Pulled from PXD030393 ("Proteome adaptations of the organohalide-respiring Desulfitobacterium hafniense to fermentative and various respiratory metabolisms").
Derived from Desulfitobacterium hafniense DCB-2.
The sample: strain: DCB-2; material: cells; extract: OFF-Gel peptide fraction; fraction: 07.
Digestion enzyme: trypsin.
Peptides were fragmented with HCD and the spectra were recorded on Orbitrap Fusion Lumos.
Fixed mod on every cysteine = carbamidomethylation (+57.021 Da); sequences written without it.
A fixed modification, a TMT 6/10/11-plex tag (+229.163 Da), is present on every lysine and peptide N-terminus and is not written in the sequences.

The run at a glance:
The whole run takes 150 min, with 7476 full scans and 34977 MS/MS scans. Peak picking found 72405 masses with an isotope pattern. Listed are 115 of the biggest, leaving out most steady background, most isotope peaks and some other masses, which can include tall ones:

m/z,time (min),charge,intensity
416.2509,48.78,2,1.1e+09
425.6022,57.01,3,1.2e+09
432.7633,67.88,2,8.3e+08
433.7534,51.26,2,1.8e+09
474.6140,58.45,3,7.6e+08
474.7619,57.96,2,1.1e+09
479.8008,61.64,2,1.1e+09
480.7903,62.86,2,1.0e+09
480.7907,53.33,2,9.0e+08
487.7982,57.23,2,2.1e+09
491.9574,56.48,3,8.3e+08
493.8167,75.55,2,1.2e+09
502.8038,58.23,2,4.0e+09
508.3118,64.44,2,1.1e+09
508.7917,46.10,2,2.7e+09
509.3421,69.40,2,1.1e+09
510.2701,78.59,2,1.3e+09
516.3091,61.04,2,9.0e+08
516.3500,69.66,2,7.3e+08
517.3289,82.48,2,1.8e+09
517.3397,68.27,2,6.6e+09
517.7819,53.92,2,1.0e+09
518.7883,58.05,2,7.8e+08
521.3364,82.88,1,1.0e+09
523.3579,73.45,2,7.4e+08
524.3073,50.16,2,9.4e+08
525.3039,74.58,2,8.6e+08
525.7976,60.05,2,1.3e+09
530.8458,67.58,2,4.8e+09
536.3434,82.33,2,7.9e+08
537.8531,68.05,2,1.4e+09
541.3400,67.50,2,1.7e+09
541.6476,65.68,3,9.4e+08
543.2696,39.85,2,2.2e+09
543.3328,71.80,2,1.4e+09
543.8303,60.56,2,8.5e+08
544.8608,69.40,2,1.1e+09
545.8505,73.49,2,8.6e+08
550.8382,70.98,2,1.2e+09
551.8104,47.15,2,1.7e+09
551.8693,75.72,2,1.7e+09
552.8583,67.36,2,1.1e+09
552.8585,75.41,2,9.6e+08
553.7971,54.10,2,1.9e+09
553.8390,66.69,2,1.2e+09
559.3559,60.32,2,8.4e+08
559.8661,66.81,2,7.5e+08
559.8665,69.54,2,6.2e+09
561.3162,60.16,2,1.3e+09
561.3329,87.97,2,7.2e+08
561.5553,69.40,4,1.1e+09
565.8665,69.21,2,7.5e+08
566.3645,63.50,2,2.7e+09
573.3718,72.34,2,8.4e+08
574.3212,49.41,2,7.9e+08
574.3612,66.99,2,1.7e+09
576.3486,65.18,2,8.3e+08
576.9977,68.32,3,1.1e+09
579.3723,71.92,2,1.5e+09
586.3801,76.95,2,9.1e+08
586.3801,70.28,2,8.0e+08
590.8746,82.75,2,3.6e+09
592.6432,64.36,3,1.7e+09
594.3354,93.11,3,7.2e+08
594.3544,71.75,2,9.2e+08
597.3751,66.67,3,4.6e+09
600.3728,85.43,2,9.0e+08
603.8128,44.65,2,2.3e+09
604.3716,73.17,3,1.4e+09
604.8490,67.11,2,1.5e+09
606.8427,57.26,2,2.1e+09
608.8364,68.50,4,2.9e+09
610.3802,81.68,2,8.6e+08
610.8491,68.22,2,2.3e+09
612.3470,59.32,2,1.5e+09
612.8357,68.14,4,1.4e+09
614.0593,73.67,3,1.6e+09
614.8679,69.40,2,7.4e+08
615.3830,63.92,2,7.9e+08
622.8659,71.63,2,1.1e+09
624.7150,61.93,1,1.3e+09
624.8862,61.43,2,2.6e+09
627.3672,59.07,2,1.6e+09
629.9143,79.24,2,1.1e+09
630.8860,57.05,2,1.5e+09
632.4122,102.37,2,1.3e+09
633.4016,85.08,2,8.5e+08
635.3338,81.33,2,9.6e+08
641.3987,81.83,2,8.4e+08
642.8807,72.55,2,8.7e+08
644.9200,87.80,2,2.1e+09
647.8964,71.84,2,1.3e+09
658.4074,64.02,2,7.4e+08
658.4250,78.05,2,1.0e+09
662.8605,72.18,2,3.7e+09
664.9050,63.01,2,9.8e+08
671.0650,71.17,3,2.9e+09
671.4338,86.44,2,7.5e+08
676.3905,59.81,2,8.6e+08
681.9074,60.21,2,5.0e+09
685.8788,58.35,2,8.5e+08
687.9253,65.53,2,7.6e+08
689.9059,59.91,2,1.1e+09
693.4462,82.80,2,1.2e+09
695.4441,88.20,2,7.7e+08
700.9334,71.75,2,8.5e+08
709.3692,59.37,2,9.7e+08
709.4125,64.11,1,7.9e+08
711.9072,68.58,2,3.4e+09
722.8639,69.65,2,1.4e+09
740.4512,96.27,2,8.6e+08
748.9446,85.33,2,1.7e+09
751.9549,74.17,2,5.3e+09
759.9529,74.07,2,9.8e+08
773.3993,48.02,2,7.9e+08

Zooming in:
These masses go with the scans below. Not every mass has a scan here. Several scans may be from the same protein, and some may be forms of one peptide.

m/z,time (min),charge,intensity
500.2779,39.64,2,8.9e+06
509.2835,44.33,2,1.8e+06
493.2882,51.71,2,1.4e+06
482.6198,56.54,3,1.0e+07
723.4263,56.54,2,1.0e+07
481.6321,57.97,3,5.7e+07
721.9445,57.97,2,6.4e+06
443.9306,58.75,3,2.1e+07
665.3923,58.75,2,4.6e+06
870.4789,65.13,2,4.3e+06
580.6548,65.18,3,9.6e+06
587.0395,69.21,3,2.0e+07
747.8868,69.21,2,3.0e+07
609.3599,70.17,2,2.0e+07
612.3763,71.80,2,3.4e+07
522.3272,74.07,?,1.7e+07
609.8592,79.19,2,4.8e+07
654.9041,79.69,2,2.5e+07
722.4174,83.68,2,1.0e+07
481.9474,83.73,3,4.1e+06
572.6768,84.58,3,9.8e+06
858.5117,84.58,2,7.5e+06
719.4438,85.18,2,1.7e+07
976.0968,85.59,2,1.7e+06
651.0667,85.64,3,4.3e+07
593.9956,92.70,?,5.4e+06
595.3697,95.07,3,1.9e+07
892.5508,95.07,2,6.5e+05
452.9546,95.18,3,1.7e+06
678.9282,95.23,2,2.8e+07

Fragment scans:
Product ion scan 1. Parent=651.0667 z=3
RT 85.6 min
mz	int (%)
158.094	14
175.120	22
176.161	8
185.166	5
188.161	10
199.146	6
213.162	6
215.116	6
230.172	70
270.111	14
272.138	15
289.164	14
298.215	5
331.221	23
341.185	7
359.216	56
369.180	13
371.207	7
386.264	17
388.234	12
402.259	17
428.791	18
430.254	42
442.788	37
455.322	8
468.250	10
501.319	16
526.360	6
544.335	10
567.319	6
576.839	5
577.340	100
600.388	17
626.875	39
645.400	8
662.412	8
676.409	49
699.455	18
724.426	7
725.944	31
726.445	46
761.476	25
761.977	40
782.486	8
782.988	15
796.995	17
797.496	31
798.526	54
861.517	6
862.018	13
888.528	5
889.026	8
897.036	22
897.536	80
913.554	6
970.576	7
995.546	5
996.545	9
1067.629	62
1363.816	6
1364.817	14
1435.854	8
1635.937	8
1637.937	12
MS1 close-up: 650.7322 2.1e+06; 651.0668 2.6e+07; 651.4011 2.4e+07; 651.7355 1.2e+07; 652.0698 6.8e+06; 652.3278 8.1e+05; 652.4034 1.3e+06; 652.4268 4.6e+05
Peak annotations: 577.34: b7^2, 230.17: cleaved tag, 1067.63: y11, 359.22: b1, 798.53: y8, 676.41: b9^2, 726.45: b10^2+i, 430.25: b2, 761.98: y13^2+i, 626.88: b8^2, 442.79: b4^2, 725.94: b10^2, 797.50: y14^2+i, 761.48: y13^2, 331.22: a1, 175.12: y1, 699.46: y7, 797.00: y14^2, 600.39: y6, 402.26: a2, 501.32: y5, 782.99: b11^2+i, 272.14: y3-NH3, 289.16: y3, 270.11: PGD internal, 158.09: y1-NH3, 369.18: PGDV internal, 388.23: y4, 468.25: PGDVV internal, 782.49: b11^2, 455.32: PK internal, 970.58: y10, 371.21: y4-NH3, 724.43: PKPGD internal, 526.36: APK internal, 567.32: PGDVVV internal, 913.55: y9, 199.15: VV internal, 213.16: VL internal, 215.12: y2-NH3, 185.17: VL-CO internal, 298.22: VVV internal
Proposed sequence: EAPKPGDVVVLVGGR
Estimated confidence: very strong

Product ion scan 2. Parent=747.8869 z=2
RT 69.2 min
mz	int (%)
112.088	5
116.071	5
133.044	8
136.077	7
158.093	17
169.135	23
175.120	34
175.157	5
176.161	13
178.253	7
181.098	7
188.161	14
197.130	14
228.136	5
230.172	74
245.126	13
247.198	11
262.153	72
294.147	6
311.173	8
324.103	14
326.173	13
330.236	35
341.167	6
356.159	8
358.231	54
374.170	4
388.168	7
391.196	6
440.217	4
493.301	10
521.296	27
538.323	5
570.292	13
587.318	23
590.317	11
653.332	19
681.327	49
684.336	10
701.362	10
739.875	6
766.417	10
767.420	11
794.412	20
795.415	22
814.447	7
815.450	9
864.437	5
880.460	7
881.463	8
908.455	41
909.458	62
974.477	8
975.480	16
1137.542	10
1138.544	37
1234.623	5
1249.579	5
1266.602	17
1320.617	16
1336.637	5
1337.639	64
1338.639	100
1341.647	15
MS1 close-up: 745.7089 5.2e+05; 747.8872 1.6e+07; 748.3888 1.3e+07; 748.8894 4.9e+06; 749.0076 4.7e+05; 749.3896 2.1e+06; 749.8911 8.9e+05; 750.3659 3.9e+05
Peak annotations: 230.17: cleaved tag, 262.15: y2, 358.23: b1, 681.33: b3, 908.46: b5, 330.24: a1, 175.12: y1, 521.30: b2, 169.14: PV-CO internal, 587.32: y5, 794.41: b4, 653.33: a3, 158.09: y1-NH3, 324.10: YC internal, 197.13: PV internal, 570.29: y5-NH3, 326.17: PVE internal, 245.13: y2-NH3, 684.34: y6-NH3, 493.30: a2, 701.36: y6, 766.42: a4, 1137.54: y9, 974.48: y8, 133.04: imm C(cam), 311.17: NPV internal, 881.46: a5+i, 880.46: a5, 136.08: imm Y, 814.45: y7, 388.17: CIN internal, 391.20: y3, 112.09: imm R-NH3, 228.14: IN internal, 374.17: y3-NH3, 440.22: NPVE internal
Proposed sequence: QYCINPVESR
Estimated confidence: very strong

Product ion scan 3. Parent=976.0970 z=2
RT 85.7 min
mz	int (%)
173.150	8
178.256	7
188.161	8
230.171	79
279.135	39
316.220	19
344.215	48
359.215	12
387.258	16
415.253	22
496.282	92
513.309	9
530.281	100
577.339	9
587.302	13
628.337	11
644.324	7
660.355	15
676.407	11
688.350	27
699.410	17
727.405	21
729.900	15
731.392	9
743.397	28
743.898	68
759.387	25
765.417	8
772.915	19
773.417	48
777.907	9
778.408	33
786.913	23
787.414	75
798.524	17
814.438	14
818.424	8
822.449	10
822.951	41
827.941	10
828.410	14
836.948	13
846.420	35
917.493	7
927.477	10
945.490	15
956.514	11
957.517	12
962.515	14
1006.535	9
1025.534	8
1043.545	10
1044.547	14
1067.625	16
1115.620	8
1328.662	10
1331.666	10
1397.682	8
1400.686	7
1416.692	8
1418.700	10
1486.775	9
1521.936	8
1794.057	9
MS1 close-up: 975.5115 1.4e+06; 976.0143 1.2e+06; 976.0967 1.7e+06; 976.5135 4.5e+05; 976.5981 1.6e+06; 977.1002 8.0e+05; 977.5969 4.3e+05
The same neutral mass as scan 1, at another charge and at about the same time. Recurring here: that scan's b1, b7^2, b9^2, y8 and y11.
Peak annotations: 230.17: cleaved tag, 798.52: y8, 1067.63: y11, 359.22: b1, 676.41: b9^2, 577.34: b7^2, 1521.94: y13
Proposed sequence: EAPKPGDVVVLVGGR
Estimated confidence: strong

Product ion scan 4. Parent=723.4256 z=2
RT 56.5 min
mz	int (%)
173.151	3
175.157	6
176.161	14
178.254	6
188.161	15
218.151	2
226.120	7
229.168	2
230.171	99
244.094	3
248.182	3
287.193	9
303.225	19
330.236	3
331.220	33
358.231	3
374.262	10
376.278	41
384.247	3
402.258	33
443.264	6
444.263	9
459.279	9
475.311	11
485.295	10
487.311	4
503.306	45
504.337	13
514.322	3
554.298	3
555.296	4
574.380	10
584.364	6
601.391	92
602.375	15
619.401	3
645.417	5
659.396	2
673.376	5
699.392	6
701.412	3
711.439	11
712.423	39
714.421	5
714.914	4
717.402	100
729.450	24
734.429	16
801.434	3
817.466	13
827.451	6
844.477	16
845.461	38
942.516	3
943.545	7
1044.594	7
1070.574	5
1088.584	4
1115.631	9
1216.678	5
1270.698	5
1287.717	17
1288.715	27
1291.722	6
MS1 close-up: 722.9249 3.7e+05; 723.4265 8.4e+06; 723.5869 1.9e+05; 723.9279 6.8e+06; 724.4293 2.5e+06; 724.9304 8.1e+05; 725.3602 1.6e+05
Peak annotations: 717.40: b5, 230.17: cleaved tag, 601.39: y3, 503.31: b3, 376.28: y1, 712.42: y4-NH3, 845.46: b6, 331.22: b1, 402.26: b2, 729.45: y4, 303.23: a1, 844.48: y5, 602.38: b4, 504.34: y2, 817.47: a6, 711.44: y4-H2O, 475.31: a3, 374.26: a2, 574.38: a4, 485.30: b3-H2O, 1115.63: y8, 1044.59: y7, 226.12: QP internal, 943.55: y6, 584.36: b4-H2O, 699.39: b5-H2O, 827.45: b6-H2O, 1070.57: b8, 714.42: prec-H2O^2, 487.31: y2-NH3, 714.91: prec-NH3^2, 244.09: DQ internal, 384.25: b2-H2O, 942.52: b7
Proposed sequence: TATVDQPQK
Estimated confidence: very strong

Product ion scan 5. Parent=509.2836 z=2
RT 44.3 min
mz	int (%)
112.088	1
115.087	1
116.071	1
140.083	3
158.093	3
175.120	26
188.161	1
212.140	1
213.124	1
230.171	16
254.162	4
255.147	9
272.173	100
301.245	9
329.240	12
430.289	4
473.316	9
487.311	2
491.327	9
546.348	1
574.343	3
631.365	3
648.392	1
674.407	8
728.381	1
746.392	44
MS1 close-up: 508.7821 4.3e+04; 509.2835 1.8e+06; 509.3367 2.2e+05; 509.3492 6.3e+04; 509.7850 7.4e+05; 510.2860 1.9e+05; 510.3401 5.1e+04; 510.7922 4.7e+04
Peak annotations: 272.17: y2, 746.39: b6, 175.12: y1, 230.17: cleaved tag, 329.24: b1, 255.15: y2-NH3, 301.25: a1, 430.29: b2, 254.16: y2-H2O, 631.37: b5, 158.09: y1-NH3, 574.34: b4, 487.31: b3, 728.38: b6-H2O, 546.35: a4, 112.09: imm R-NH3
Proposed sequence: VTGSGDPR
Estimated confidence: very strong

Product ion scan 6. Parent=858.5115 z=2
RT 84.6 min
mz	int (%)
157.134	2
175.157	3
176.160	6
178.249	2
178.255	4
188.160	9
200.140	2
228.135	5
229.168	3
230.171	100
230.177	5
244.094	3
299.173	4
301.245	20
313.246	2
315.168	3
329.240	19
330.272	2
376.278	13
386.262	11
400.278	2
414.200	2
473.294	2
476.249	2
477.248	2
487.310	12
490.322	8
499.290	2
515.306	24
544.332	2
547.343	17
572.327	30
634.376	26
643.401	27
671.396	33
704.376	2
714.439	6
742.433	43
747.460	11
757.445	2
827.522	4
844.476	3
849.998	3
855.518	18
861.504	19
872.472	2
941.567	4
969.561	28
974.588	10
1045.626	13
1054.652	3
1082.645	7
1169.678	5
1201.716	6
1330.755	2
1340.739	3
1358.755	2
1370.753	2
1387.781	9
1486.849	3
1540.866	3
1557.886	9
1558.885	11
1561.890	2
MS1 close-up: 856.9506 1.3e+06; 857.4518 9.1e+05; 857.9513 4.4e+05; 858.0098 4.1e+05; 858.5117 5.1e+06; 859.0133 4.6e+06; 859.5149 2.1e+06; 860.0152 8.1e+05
Peak annotations: 230.17: cleaved tag, 742.43: b6, 671.40: b5, 572.33: b4, 969.56: b8, 643.40: a5, 634.38: y4, 515.31: b3, 301.25: a1, 329.24: b1, 861.50: y6, 855.52: b7, 547.34: y3, 1045.63: y8, 376.28: y1, 487.31: a3, 747.46: y5, 386.26: b2, 974.59: y7, 1387.78: y12, 490.32: y2, 1082.65: b9, 714.44: a6, 1201.72: y10, 228.14: IN internal, 1169.68: b10, 827.52: a7, 299.17: AIN internal, 941.57: a8, 244.09: GEG internal, 315.17: NIS internal, 844.48: y6-NH3, 1340.74: b12, 850.00: prec-NH3^2, 1054.65: a9, 544.33: a4, 200.14: IN-CO internal, 1330.76: y11, 473.29: y2-NH3, 1370.75: y12-NH3
Proposed sequence: VGEGVAINISGNK
Estimated confidence: very strong

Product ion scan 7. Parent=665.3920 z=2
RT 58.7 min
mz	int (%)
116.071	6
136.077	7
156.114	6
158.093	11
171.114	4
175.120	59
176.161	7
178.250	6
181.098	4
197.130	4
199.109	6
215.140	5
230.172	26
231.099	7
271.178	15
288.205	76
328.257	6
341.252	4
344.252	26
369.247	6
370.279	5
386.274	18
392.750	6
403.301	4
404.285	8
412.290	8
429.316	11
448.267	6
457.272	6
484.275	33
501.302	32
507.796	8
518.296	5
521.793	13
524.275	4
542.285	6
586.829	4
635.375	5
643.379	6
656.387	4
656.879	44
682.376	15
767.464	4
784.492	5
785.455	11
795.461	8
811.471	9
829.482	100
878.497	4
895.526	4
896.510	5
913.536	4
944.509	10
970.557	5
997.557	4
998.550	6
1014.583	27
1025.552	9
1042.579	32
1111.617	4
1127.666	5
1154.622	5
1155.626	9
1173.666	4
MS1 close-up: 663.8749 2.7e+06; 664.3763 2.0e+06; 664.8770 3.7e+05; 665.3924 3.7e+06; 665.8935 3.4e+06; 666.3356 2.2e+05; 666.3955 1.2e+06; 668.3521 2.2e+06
Peak annotations: 829.48: y7, 288.21: y2, 175.12: y1, 656.88: prec-NH3^2, 484.28: b2-NH3, 1042.58: b7, 501.30: b2, 1014.58: a7, 230.17: cleaved tag, 386.27: b1, 682.38: b4-NH3, 271.18: y2-NH3, 521.79: b7^2, 158.09: y1-NH3, 944.51: y8, 1025.55: b7-NH3, 811.47: y7-H2O, 795.46: b5-NH3, 231.10: TE internal, 457.27: b6^2, 542.29: PTITE internal, 448.27: b6-H2O^2, 199.11: PT internal, 896.51: b6-NH3, 215.14: TI internal, 518.30: y4, 895.53: b6-H2O, 171.11: PT-CO internal, 181.10: PT-H2O internal, 197.13: TI-H2O internal, 656.39: prec-H2O^2, 913.54: b6
Proposed sequence: RDPTITEIR
Estimated confidence: very strong

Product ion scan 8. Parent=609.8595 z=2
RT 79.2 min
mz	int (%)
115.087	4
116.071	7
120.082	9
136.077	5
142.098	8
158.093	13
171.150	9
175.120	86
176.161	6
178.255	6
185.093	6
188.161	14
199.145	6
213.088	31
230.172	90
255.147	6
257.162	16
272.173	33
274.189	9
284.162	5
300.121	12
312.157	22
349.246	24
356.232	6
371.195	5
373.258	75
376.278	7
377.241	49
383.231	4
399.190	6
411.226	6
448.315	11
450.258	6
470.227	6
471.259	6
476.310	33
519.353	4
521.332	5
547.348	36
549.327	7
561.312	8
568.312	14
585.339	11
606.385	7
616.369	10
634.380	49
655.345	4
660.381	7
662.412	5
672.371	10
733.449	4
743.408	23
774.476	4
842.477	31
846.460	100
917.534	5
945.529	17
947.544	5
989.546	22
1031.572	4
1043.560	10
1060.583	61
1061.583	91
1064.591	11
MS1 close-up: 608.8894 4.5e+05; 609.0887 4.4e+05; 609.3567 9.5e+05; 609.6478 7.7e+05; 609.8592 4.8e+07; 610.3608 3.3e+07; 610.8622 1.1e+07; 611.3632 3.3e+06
Peak annotations: 846.46: b6, 230.17: cleaved tag, 175.12: y1, 373.26: y3, 634.38: b4, 377.24: b1, 547.35: b3, 476.31: b2, 213.09: PD internal, 842.48: y8, 349.25: a1, 743.41: y7, 312.16: PDV internal, 945.53: b7, 257.16: y2-NH3, 568.31: y5-NH3, 158.09: y1-NH3, 300.12: SPD internal, 585.34: y5, 448.32: a2, 616.37: b4-H2O, 672.37: y6, 274.19: y2, 171.15: VV-CO internal, 120.08: imm F, 606.39: a4, 411.23: PDVV internal, 399.19: SPDV internal, 356.23: y3-NH3, 199.15: VV internal, 185.09: SP internal, 471.26: y4-NH3, 917.53: a7, 519.35: a3, 655.35: y6-NH3
Proposed sequence: FVASPDVVR
Estimated confidence: very strong

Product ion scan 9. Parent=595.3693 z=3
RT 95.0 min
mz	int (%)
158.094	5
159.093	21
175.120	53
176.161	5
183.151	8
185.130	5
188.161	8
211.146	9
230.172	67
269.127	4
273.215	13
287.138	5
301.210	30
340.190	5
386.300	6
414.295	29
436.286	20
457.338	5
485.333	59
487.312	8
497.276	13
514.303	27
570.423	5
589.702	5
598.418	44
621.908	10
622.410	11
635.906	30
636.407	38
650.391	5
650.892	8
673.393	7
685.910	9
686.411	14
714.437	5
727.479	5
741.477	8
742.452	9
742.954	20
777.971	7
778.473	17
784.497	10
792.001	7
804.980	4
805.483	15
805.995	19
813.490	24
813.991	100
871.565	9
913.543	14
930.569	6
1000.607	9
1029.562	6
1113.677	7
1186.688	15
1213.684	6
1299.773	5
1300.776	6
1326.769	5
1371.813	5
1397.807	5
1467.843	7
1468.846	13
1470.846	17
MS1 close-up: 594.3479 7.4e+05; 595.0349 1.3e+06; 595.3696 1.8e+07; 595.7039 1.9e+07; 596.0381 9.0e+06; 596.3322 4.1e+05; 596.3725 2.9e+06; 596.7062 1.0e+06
Peak annotations: 230.17: cleaved tag, 485.33: b3, 175.12: y1, 598.42: b4, 636.41: b7^2+i, 635.91: b7^2, 301.21: b1, 414.30: b2, 514.30: y4, 159.09: imm W, 436.29: y5^2, 1186.69: y7, 913.54: b6, 686.41: y9^2+i, 497.28: y4-NH3, 273.22: a1, 784.50: b5, 685.91: y9^2, 1000.61: y6, 742.45: y10^2, 871.57: y5, 211.15: PL internal, 183.15: PL-CO internal, 487.31: EK internal, 673.39: WEK internal, 386.30: a2, 1300.78: y8+i, 570.42: a4, 340.19: PLE internal, 650.39: y8^2, 158.09: y1-NH3, 457.34: a3, 1299.77: y8, 287.14: y2-NH3, 185.13: LA internal
Proposed sequence: ALAIWEKPLER
Estimated confidence: very strong

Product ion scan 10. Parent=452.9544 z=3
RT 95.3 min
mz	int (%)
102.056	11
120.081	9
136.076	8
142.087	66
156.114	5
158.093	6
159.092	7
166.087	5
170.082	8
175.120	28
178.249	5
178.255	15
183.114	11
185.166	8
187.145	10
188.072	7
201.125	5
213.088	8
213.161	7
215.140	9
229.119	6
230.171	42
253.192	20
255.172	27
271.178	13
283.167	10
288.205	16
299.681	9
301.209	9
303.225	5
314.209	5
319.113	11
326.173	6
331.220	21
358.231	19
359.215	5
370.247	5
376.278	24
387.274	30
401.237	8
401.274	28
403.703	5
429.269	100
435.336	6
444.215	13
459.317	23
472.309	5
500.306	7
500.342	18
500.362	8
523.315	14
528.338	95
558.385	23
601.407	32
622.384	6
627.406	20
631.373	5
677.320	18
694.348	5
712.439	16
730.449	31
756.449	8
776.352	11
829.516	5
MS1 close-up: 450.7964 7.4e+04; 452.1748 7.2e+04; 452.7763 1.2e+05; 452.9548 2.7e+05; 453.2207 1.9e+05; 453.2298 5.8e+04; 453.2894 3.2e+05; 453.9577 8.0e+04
Peak annotations: 429.27: b3, 528.34: b4, 230.17: cleaved tag, 601.41: y5, 730.45: y6, 387.27: y3, 401.27: a3, 175.12: y1, 627.41: b5, 358.23: b2, 500.34: a4, 712.44: y6-H2O, 288.21: y2, 271.18: y2-NH3, 102.06: imm E, 187.15: TL-CO internal, 215.14: TL internal, 301.21: b1, 756.45: b6, 185.17: LV-CO internal, 500.36: y4, 213.16: LV internal, 229.12: VE internal, 158.09: y1-NH3, 314.21: TLV internal, 829.52: y7, 370.25: y3-NH3, 201.13: VE-CO internal
Proposed sequence: AGAVVETLVIR
Estimated confidence: very strong

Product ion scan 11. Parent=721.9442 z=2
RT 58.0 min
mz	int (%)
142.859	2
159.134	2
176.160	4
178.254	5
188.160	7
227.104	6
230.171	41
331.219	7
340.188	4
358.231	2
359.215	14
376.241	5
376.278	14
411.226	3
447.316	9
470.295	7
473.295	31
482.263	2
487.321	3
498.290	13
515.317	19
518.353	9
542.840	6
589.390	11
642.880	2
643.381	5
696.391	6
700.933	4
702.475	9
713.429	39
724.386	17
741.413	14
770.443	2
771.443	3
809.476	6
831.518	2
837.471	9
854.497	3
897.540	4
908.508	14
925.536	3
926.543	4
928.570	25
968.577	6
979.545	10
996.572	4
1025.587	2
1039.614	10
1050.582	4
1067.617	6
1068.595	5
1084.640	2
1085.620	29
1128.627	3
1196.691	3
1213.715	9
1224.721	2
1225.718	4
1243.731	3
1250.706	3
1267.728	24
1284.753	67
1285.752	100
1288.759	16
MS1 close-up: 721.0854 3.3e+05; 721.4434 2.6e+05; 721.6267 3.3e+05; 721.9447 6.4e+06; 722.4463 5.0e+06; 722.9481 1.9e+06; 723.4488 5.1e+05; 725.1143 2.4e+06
Peak annotations: 230.17: cleaved tag, 713.43: prec-NH3^2, 928.57: y7, 515.32: b2, 724.39: b4-NH3, 376.28: y1, 741.41: b4, 359.22: b1, 908.51: b6-NH3, 498.29: b2-NH3, 589.39: y4, 1039.61: a8, 979.55: b7-NH3, 837.47: b5-NH3, 518.35: y3, 702.48: y5, 447.32: y2, 331.22: a1, 542.84: y8^2, 968.58: a7, 1067.62: b8, 996.57: b7, 1050.58: b8-NH3, 897.54: a6, 340.19: PEI internal, 925.54: b6, 854.50: b5, 487.32: a2, 411.23: PEIA internal, 482.26: PEIAA internal, 831.52: y6
Proposed sequence: ERPEIAAAK
Estimated confidence: very strong

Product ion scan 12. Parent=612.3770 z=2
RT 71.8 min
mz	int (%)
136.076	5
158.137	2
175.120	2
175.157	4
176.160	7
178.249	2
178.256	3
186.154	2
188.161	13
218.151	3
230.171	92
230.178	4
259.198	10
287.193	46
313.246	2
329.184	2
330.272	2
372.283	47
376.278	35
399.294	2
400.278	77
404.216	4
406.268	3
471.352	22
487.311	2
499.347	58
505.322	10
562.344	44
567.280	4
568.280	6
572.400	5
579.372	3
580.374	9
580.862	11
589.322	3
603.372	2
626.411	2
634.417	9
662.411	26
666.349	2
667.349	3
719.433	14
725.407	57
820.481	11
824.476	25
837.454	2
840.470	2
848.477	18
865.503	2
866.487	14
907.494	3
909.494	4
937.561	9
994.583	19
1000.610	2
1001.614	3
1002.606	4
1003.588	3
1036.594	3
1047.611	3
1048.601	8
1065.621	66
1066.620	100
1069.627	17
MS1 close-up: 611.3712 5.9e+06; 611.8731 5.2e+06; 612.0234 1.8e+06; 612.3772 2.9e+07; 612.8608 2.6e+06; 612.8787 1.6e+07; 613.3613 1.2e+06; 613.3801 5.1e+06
Peak annotations: 230.17: cleaved tag, 400.28: b2, 499.35: b3, 725.41: y4, 372.28: a2, 287.19: b1, 562.34: y3, 376.28: y1, 662.41: b4, 824.48: y5, 471.35: a3, 848.48: b6, 719.43: b5, 820.48: a6, 505.32: y2, 259.20: a1, 634.42: a4, 937.56: y6, 136.08: imm Y, 487.31: y2-H2O, 603.37: prec-H2O^2
Proposed sequence: GLVYGEK
Estimated confidence: very strong

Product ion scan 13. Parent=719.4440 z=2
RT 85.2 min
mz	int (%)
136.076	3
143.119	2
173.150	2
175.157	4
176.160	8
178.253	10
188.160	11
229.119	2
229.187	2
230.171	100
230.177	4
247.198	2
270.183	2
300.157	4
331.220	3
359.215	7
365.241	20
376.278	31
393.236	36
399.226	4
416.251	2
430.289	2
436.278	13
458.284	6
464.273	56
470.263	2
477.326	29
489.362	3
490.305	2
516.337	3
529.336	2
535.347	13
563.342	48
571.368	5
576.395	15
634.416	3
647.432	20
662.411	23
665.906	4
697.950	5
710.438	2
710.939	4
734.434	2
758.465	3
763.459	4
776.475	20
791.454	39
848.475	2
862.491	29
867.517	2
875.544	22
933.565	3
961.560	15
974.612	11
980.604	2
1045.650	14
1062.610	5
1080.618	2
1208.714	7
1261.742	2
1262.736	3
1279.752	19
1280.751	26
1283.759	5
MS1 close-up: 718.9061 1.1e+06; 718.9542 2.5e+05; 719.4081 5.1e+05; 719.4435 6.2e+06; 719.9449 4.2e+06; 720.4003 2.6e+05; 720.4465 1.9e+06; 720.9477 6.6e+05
Peak annotations: 230.17: cleaved tag, 464.27: b2, 563.34: b3, 791.45: b5, 393.24: b1, 376.28: y1, 862.49: b6, 477.33: y2, 662.41: b4, 875.54: y6, 647.43: y4, 365.24: a1, 776.48: y5, 576.40: y3, 961.56: b7, 1045.65: y8, 535.35: a3, 436.28: a2, 974.61: y7, 1062.61: b8, 399.23: AVVE internal, 300.16: VEA internal, 763.46: a5, 136.08: imm Y, 758.47: y5-H2O, 933.57: a7, 634.42: a4, 229.12: VE internal, 270.18: AVV internal, 710.44: prec-H2O^2
Proposed sequence: YAVVEAVTK
Estimated confidence: very strong

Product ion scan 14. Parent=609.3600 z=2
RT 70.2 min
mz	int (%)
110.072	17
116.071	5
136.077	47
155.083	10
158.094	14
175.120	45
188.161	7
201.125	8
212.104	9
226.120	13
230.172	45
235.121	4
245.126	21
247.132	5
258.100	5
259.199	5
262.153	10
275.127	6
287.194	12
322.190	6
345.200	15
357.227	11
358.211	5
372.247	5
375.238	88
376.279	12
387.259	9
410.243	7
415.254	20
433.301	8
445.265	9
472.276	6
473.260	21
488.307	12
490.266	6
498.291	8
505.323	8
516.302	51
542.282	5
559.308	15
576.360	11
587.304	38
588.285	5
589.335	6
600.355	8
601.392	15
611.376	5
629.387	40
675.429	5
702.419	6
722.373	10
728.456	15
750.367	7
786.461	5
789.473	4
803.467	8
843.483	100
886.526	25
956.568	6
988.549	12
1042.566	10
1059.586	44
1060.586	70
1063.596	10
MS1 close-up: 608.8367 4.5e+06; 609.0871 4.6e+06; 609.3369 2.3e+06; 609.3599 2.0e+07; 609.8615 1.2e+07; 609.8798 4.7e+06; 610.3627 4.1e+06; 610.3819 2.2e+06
Peak annotations: 843.48: b6, 375.24: y3, 516.30: b3, 175.12: y1, 230.17: cleaved tag, 629.39: b4, 245.13: y2-NH3, 415.25: b2, 601.39: a4, 728.46: b5, 158.09: y1-NH3, 287.19: b1, 488.31: a3, 357.23: y3-H2O, 262.15: y2, 387.26: a2, 803.47: y7, 201.13: IS internal, 600.36: prec-H2O^2, 498.29: b3-H2O, 589.34: y5, 702.42: y6, 490.27: y4, 956.57: b7, 259.20: a1, 358.21: y3-NH3, 611.38: b4-H2O
Proposed sequence: GQTIVDISR
Estimated confidence: very strong
Apparently also in the isolation window: DQNYPGAIAIHHPNVAEK, 4+, precursor 608.84. Ions: 376.28: y1, 473.26: b2, 505.32: y2, 576.36: y3, 587.30: b3, 675.43: y4, 750.37: b4, 789.47: y5, 886.53: y6

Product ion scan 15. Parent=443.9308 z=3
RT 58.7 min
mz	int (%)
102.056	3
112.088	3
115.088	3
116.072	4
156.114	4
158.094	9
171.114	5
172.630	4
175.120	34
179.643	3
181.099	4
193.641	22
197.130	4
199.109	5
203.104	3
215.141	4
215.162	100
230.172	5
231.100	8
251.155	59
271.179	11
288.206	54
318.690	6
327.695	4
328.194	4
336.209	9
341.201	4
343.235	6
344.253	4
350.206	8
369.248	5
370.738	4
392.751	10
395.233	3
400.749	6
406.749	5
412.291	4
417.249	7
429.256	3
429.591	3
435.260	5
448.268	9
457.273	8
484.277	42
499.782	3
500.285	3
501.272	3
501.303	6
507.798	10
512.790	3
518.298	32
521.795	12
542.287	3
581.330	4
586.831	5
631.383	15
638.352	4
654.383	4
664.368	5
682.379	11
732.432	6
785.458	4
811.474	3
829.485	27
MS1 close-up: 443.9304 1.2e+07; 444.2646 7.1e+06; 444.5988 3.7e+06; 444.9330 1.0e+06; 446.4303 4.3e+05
Same neutral mass as scan 7, at another charge and at about the same time. Shared peaks include scan 7's b2, b6^2, b7^2, y1, y2, y4 and y7.
Peak annotations: 251.16: b2^2, 288.21: y2, 484.28: b2-NH3, 175.12: y1, 518.30: y4, 829.49: y7, 193.64: b1^2, 631.38: y5, 521.80: b7^2, 271.18: y2-NH3, 682.38: b4-NH3, 158.09: y1-NH3, 448.27: b6-H2O^2, 231.10: TE internal, 457.27: b6^2, 350.21: b4^2, 417.25: y3, 501.30: b2, 732.43: y6, 230.17: cleaved tag, 199.11: PT internal, 171.11: PT-CO internal, 406.75: b5^2, 581.33: b3-NH3, 215.14: TI internal, 197.13: TI-H2O internal, 181.10: PT-H2O internal, 341.20: b4-H2O^2, 512.79: b7-H2O^2, 500.29: y4-H2O, 203.10: TE-CO internal, 811.47: y7-H2O, 542.29: PTITE internal, 112.09: imm R-NH3, 501.27: y4-NH3, 102.06: imm E
Proposed sequence: RDPTITEIR
Estimated confidence: very strong

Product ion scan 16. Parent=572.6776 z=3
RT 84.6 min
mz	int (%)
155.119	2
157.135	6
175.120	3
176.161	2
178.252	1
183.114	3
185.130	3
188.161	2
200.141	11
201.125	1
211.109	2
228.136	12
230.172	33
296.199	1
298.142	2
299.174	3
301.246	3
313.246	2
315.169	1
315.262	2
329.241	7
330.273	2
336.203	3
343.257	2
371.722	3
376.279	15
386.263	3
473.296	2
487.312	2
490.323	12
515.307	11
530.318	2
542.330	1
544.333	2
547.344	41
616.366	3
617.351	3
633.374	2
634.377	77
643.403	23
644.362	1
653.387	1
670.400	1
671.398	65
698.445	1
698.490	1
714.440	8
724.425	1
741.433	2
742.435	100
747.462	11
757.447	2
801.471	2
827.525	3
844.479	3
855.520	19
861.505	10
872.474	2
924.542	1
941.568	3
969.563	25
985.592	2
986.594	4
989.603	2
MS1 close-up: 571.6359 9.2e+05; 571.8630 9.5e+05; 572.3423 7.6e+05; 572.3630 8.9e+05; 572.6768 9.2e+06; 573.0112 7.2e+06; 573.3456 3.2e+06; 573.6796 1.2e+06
The same neutral mass as scan 6, at another charge and at about the same time. Shared peaks include that scan's b7, b8, y1, y2, y3, y4, y5 and y6.
Peak annotations: 742.44: b6, 634.38: y4, 671.40: b5, 547.34: y3, 230.17: cleaved tag, 969.56: b8, 643.40: a5, 855.52: b7, 376.28: y1, 490.32: y2, 228.14: IN internal, 515.31: b3, 747.46: y5, 200.14: IN-CO internal, 861.51: y6, 714.44: a6, 329.24: b1, 157.14: AI-CO internal, 386.26: b2, 301.25: a1, 844.48: y6-NH3, 617.35: y4-NH3, 185.13: AI internal, 827.53: a7, 941.57: a8, 183.11: IS-H2O internal, 616.37: y4-H2O, 299.17: AIN internal, 473.30: y2-NH3, 530.32: y3-NH3, 487.31: a3, 653.39: b5-H2O, 315.17: NIS internal, 724.43: b6-H2O, 201.13: IS internal
Proposed sequence: VGEGVAINISGNK
Estimated confidence: very strong

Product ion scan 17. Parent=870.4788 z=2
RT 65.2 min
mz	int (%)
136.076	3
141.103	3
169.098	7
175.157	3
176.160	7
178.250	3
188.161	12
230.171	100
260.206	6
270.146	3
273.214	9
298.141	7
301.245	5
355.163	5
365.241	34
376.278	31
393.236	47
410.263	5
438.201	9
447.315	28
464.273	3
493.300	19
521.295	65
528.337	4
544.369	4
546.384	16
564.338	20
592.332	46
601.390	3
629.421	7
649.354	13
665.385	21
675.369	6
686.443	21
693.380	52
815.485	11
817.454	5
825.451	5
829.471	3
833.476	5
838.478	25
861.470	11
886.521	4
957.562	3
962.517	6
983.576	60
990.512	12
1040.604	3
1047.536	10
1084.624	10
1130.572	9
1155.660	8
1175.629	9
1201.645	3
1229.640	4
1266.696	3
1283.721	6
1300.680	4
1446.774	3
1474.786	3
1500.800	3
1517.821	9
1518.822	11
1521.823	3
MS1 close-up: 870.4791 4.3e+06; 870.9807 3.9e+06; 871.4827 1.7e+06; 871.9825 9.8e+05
Peak annotations: 230.17: cleaved tag, 521.30: b2, 983.58: y8-CH4SO, 693.38: b4, 393.24: b1, 592.33: b3, 365.24: a1, 376.28: y1, 447.32: y2, 838.48: prec-CH4SO^2, 686.44: y5-CH4SO, 665.39: a4, 564.34: a3, 493.30: a2, 546.38: y3, 990.51: b7, 861.47: b6, 815.49: y6-CH4SO, 1084.62: y9-CH4SO, 1047.54: b8, 1130.57: b9-CH4SO, 1155.66: y10-CH4SO, 629.42: y4-CH4SO, 298.14: PAE internal, 169.10: PA internal, 962.52: a7, 675.37: b4-H2O, 1283.72: y11-CH4SO, 355.16: PAEG internal, 833.48: a6, 886.52: y7-CH4SO, 1229.64: b10-CH4SO, 1300.68: b11-CH4SO, 136.08: imm Y, 270.15: ATP internal, 1201.65: y10-H2O, 141.10: PA-CO internal
Proposed sequence: YQATPAEGM(+15.99)VAK
Estimated confidence: very strong

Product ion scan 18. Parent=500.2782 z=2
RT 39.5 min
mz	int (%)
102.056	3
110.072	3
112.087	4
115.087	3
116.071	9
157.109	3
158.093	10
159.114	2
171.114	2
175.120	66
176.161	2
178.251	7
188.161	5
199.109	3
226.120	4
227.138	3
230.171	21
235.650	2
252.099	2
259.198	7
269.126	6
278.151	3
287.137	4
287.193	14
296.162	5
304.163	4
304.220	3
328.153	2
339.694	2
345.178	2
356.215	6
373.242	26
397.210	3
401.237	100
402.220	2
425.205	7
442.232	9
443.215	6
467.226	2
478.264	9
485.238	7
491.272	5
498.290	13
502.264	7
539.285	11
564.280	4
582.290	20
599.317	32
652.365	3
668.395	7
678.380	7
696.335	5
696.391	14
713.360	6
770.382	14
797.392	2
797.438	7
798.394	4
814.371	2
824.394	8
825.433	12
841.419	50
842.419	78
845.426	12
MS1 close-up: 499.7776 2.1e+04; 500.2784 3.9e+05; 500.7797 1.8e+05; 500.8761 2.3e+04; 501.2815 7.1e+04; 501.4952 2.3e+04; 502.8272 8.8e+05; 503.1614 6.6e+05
Peak annotations: 401.24: b2, 175.12: y1, 599.32: y5, 373.24: a2, 230.17: cleaved tag, 582.29: y5-NH3, 287.19: b1, 696.39: b5, 498.29: b3, 825.43: b6, 158.09: y1-NH3, 259.20: a1, 425.21: PPTE internal, 485.24: y4-NH3, 502.26: y4, 668.40: a5, 797.44: a6, 678.38: b5-H2O, 713.36: y6, 696.34: y6-NH3, 296.16: PPT internal, 491.27: prec-H2O^2, 287.14: y2-NH3, 304.16: y2, 112.09: imm R-NH3, 278.15: PPT-H2O internal, 102.06: imm E, 157.11: y1-H2O, 199.11: PT internal, 328.15: PTE internal, 171.11: PT-CO internal
Proposed sequence: GNPPTER
Estimated confidence: very strong

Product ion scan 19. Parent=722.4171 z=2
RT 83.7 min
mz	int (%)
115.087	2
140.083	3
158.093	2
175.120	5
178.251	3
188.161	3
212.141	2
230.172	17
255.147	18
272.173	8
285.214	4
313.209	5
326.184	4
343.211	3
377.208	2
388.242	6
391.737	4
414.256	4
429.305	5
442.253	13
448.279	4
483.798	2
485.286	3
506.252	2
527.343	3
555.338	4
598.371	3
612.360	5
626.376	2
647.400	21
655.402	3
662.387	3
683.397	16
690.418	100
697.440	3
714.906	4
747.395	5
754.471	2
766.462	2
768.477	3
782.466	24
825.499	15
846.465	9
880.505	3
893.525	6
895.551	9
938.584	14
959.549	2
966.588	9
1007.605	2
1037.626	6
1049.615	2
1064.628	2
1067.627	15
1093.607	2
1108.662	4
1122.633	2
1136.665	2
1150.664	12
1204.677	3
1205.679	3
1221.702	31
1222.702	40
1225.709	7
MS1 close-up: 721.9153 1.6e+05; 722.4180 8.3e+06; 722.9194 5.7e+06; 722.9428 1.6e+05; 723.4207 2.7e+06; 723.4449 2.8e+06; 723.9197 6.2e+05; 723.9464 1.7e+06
Peak annotations: 690.42: prec-CH4SO^2, 782.47: b6-CH4SO, 255.15: y2-NH3, 230.17: cleaved tag, 683.40: b5-CH4SO, 825.50: y9, 1067.63: y11, 938.58: y10, 442.25: b2-CH4SO, 846.47: b6, 895.55: b7-CH4SO, 966.59: b8-CH4SO, 272.17: y2, 1037.63: b9-CH4SO, 747.40: b5, 612.36: b4-CH4SO, 175.12: y1, 555.34: b3-CH4SO, 326.18: y3-NH3, 1108.66: b10-CH4SO, 697.44: y7, 485.29: y5, 598.37: y6, 768.48: y8, 343.21: y3, 1049.62: y11-H2O, 158.09: y1-NH3, 506.25: b2, 959.55: b7, 377.21: b1
Proposed sequence: M(+15.99)EIGAVIAAAPR
Estimated confidence: very strong

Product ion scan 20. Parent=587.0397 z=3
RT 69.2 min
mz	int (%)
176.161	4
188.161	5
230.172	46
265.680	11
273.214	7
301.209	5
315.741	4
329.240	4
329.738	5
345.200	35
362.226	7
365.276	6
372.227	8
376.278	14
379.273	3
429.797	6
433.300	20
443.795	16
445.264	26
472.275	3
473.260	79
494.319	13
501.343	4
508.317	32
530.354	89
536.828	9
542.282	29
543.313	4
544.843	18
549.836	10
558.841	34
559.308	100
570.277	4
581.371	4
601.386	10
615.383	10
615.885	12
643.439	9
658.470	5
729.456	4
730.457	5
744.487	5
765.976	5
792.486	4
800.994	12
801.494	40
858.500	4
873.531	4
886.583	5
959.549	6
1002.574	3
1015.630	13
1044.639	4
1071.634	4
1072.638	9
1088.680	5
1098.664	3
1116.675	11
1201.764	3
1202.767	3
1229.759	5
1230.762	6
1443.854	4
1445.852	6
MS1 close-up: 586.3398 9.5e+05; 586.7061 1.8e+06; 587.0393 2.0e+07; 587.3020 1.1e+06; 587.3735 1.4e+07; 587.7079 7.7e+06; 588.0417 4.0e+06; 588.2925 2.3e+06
Peak annotations: 530.35: y3, 230.17: cleaved tag, 558.84: b6^2, 508.32: b5^2, 433.30: y2, 443.80: b4^2, 376.28: y1, 1015.63: b5, 615.89: b7^2+i, 265.68: y3^2, 1116.68: b6, 615.38: b7^2, 549.84: b6-H2O^2, 643.44: y4, 273.21: a1, 1230.76: b7+i, 744.49: y5, 1229.76: b7, 886.58: b4, 301.21: b1, 329.74: b2^2, 658.47: b2, 1088.68: a6, 873.53: y6, 1002.57: y7, 379.27: b3^2, 1202.77: a7+i, 1201.76: a7, 1098.66: b6-H2O
Proposed sequence: AKVEETLPGK
Estimated confidence: very strong

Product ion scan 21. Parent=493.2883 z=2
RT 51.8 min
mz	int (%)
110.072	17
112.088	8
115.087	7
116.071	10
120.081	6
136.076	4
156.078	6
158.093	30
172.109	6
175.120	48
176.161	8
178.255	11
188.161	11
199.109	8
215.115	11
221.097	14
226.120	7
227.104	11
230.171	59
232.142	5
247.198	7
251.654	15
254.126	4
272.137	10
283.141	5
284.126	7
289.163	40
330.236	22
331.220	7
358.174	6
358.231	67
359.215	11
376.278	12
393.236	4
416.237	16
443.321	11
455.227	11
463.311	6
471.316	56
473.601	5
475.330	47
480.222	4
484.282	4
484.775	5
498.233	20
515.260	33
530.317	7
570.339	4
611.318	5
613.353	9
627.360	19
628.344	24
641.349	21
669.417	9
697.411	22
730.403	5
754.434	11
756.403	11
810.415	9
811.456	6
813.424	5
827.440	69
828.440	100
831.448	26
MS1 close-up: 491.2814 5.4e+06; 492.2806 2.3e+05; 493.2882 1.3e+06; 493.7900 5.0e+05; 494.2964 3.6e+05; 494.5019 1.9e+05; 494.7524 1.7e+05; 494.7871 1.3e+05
Peak annotations: 358.23: b1, 230.17: cleaved tag, 471.32: b2, 175.12: y1, 289.16: y3, 515.26: y5, 158.09: y1-NH3, 628.34: y6, 330.24: a1, 697.41: b4, 498.23: y5-NH3, 215.12: y2-NH3, 754.43: b5, 443.32: a2, 272.14: y3-NH3, 669.42: a4, 112.09: imm R-NH3, 284.13: PQ(+0.98)G internal, 811.46: b6, 232.14: y2, 611.32: y6-NH3, 484.78: prec-NH3^2, 484.28: prec-H2O^2
Proposed sequence: QLPQ(+0.98)GGR
Estimated confidence: strong

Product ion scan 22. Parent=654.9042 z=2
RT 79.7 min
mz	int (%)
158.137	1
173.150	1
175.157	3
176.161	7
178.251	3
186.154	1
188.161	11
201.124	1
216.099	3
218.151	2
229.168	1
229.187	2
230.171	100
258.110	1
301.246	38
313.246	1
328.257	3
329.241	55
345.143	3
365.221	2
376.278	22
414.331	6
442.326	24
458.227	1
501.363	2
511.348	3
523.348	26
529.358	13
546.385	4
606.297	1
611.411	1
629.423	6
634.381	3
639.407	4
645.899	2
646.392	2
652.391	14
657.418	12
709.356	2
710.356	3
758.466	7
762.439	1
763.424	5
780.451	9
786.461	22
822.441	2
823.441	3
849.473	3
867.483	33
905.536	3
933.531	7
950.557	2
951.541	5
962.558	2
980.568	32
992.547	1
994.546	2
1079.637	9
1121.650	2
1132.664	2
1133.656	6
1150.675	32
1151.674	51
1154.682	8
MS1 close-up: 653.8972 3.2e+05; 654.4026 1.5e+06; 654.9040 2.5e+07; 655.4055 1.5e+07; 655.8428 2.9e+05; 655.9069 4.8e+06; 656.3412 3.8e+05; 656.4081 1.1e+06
Peak annotations: 230.17: cleaved tag, 329.24: b1, 301.25: a1, 867.48: y5, 980.57: y6, 523.35: y2, 442.33: b2, 376.28: y1, 786.46: b5, 652.39: y3, 529.36: b3, 657.42: b4, 780.45: y4, 933.53: b6, 758.47: a5, 629.42: a4, 414.33: a2, 763.42: y4-NH3, 639.41: b4-H2O, 345.14: SQE internal, 905.54: a6, 216.10: SQ internal, 634.38: y3-H2O, 849.47: y5-H2O, 511.35: b3-H2O, 646.39: prec-NH3^2, 645.90: prec-H2O^2, 501.36: a3, 962.56: y6-H2O, 458.23: ISQE internal, 762.44: y4-H2O, 258.11: QE internal, 201.12: IS internal
Proposed sequence: VISQEFK
Estimated confidence: very strong

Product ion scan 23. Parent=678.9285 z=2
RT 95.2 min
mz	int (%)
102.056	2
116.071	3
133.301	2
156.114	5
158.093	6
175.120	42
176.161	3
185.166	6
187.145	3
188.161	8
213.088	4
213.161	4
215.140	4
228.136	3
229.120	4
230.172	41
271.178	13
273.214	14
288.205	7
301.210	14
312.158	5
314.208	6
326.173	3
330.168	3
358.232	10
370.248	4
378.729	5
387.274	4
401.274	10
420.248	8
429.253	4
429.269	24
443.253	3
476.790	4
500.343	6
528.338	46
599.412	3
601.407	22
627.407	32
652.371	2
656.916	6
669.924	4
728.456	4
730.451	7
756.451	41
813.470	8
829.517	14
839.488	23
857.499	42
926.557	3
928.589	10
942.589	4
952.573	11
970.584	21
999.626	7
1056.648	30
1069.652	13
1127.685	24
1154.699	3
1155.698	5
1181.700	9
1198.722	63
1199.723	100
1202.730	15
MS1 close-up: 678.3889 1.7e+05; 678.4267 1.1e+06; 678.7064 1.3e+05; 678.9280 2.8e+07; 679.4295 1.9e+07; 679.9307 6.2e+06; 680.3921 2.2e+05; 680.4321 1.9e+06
Same neutral mass as scan 10, in a different charge state and at about the same time. Shared peaks include scan 10's b5, b6, y1, y2, y3, y5, y6 and y7.
Peak annotations: 528.34: b4, 175.12: y1, 857.50: b7, 756.45: b6, 230.17: cleaved tag, 627.41: b5, 1056.65: y10, 429.27: b3, 839.49: b7-H2O, 601.41: y5, 970.58: b8, 273.21: a1, 829.52: y7, 301.21: b1, 271.18: y2-NH3, 1069.65: b9, 952.57: b8-H2O, 358.23: b2, 928.59: y8, 401.27: a3, 999.63: y9, 288.21: y2, 730.45: y6, 314.21: TLV internal, 500.34: a4, 185.17: LV-CO internal, 158.09: y1-NH3, 312.16: VET-H2O internal, 370.25: y3-NH3, 728.46: a6, 213.16: LV internal, 942.59: a8, 387.27: y3, 229.12: VE internal, 215.14: TL internal, 669.92: prec-H2O^2, 228.14: GAV internal, 330.17: VET internal, 443.25: VETL internal, 599.41: a5, 187.15: TL-CO internal, 102.06: imm E
Proposed sequence: AGAVVETLVIR
Estimated confidence: very strong

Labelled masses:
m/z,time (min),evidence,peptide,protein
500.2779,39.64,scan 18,GNPPTER,Phosphoribosylformylglycinamidine synthase (B8FNZ8)
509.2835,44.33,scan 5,VTGSGDPR,Phosphoribosylformylglycinamidine synthase (B8FNZ8)
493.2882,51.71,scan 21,QLPQ(+0.98)GGR,Phosphoribosylformylglycinamidine synthase (B8FNZ8)
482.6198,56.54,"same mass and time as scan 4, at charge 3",TATVDQPQK,Phosphoribosylformylglycinamidine synthase (B8FNZ8)
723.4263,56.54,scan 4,TATVDQPQK,Phosphoribosylformylglycinamidine synthase (B8FNZ8)
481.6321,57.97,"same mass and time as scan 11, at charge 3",ERPEIAAAK,Phosphoribosylformylglycinamidine synthase (B8FNZ8)
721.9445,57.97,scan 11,ERPEIAAAK,Phosphoribosylformylglycinamidine synthase (B8FNZ8)
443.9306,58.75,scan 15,RDPTITEIR,Phosphoribosylformylglycinamidine synthase (B8FNZ8)
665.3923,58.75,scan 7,RDPTITEIR,Phosphoribosylformylglycinamidine synthase (B8FNZ8)
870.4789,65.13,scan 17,YQATPAEGM(+15.99)VAK,Phosphoribosylformylglycinamidine synthase (B8FNZ8)
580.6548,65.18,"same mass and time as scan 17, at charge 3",YQATPAEGM(+15.99)VAK,Phosphoribosylformylglycinamidine synthase (B8FNZ8)
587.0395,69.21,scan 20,AKVEETLPGK,Phosphoribosylformylglycinamidine synthase (B8FNZ8)
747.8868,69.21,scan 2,QYCINPVESR,Phosphoribosylformylglycinamidine synthase (B8FNZ8)
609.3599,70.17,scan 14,GQTIVDISR,Phosphoribosylformylglycinamidine synthase (B8FNZ8)
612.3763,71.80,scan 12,GLVYGEK,Phosphoribosylformylglycinamidine synthase (B8FNZ8)
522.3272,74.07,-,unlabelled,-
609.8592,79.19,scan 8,FVASPDVVR,Phosphoribosylformylglycinamidine synthase (B8FNZ8)
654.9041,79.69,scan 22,VISQEFK,Phosphoribosylformylglycinamidine synthase (B8FNZ8)
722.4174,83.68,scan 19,M(+15.99)EIGAVIAAAPR,Phosphoribosylformylglycinamidine synthase (B8FNZ8)
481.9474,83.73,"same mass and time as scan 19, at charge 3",M(+15.99)EIGAVIAAAPR,Phosphoribosylformylglycinamidine synthase (B8FNZ8)
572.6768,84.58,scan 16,VGEGVAINISGNK,Phosphoribosylformylglycinamidine synthase (B8FNZ8)
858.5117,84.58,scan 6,VGEGVAINISGNK,Phosphoribosylformylglycinamidine synthase (B8FNZ8)
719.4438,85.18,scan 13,YAVVEAVTK,Phosphoribosylformylglycinamidine synthase (B8FNZ8)
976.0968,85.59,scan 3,EAPKPGDVVVLVGGR,Phosphoribosylformylglycinamidine synthase (B8FNZ8)
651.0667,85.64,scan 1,EAPKPGDVVVLVGGR,Phosphoribosylformylglycinamidine synthase (B8FNZ8)
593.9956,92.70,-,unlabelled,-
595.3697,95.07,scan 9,ALAIWEKPLER,Phosphoribosylformylglycinamidine synthase (B8FNZ8)
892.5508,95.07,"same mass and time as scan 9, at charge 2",ALAIWEKPLER,Phosphoribosylformylglycinamidine synthase (B8FNZ8)
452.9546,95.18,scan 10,AGAVVETLVIR,Phosphoribosylformylglycinamidine synthase (B8FNZ8)
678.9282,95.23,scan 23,AGAVVETLVIR,Phosphoribosylformylglycinamidine synthase (B8FNZ8)

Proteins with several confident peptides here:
- Scans 1, 2, 3, 4, 5, 6, 7, 8, 9, 10, 11, 12, 13, 14, 15, 16, 17, 18, 19, 20, 21, 22 and 23: 19 peptides of Phosphoribosylformylglycinamidine synthase (Dhaf_1471, B8FNZ8). These scans cover residues 113-121, 139-148, 211-219, 264-270, 367-384, 425-436, 442-456, 487-493, 599-607, 635-641, 709-720, 753-761, 844-850, 978-988, 994-1002, 1043-1053, 1196-1204 and 1258-1270 of its 1284 residues.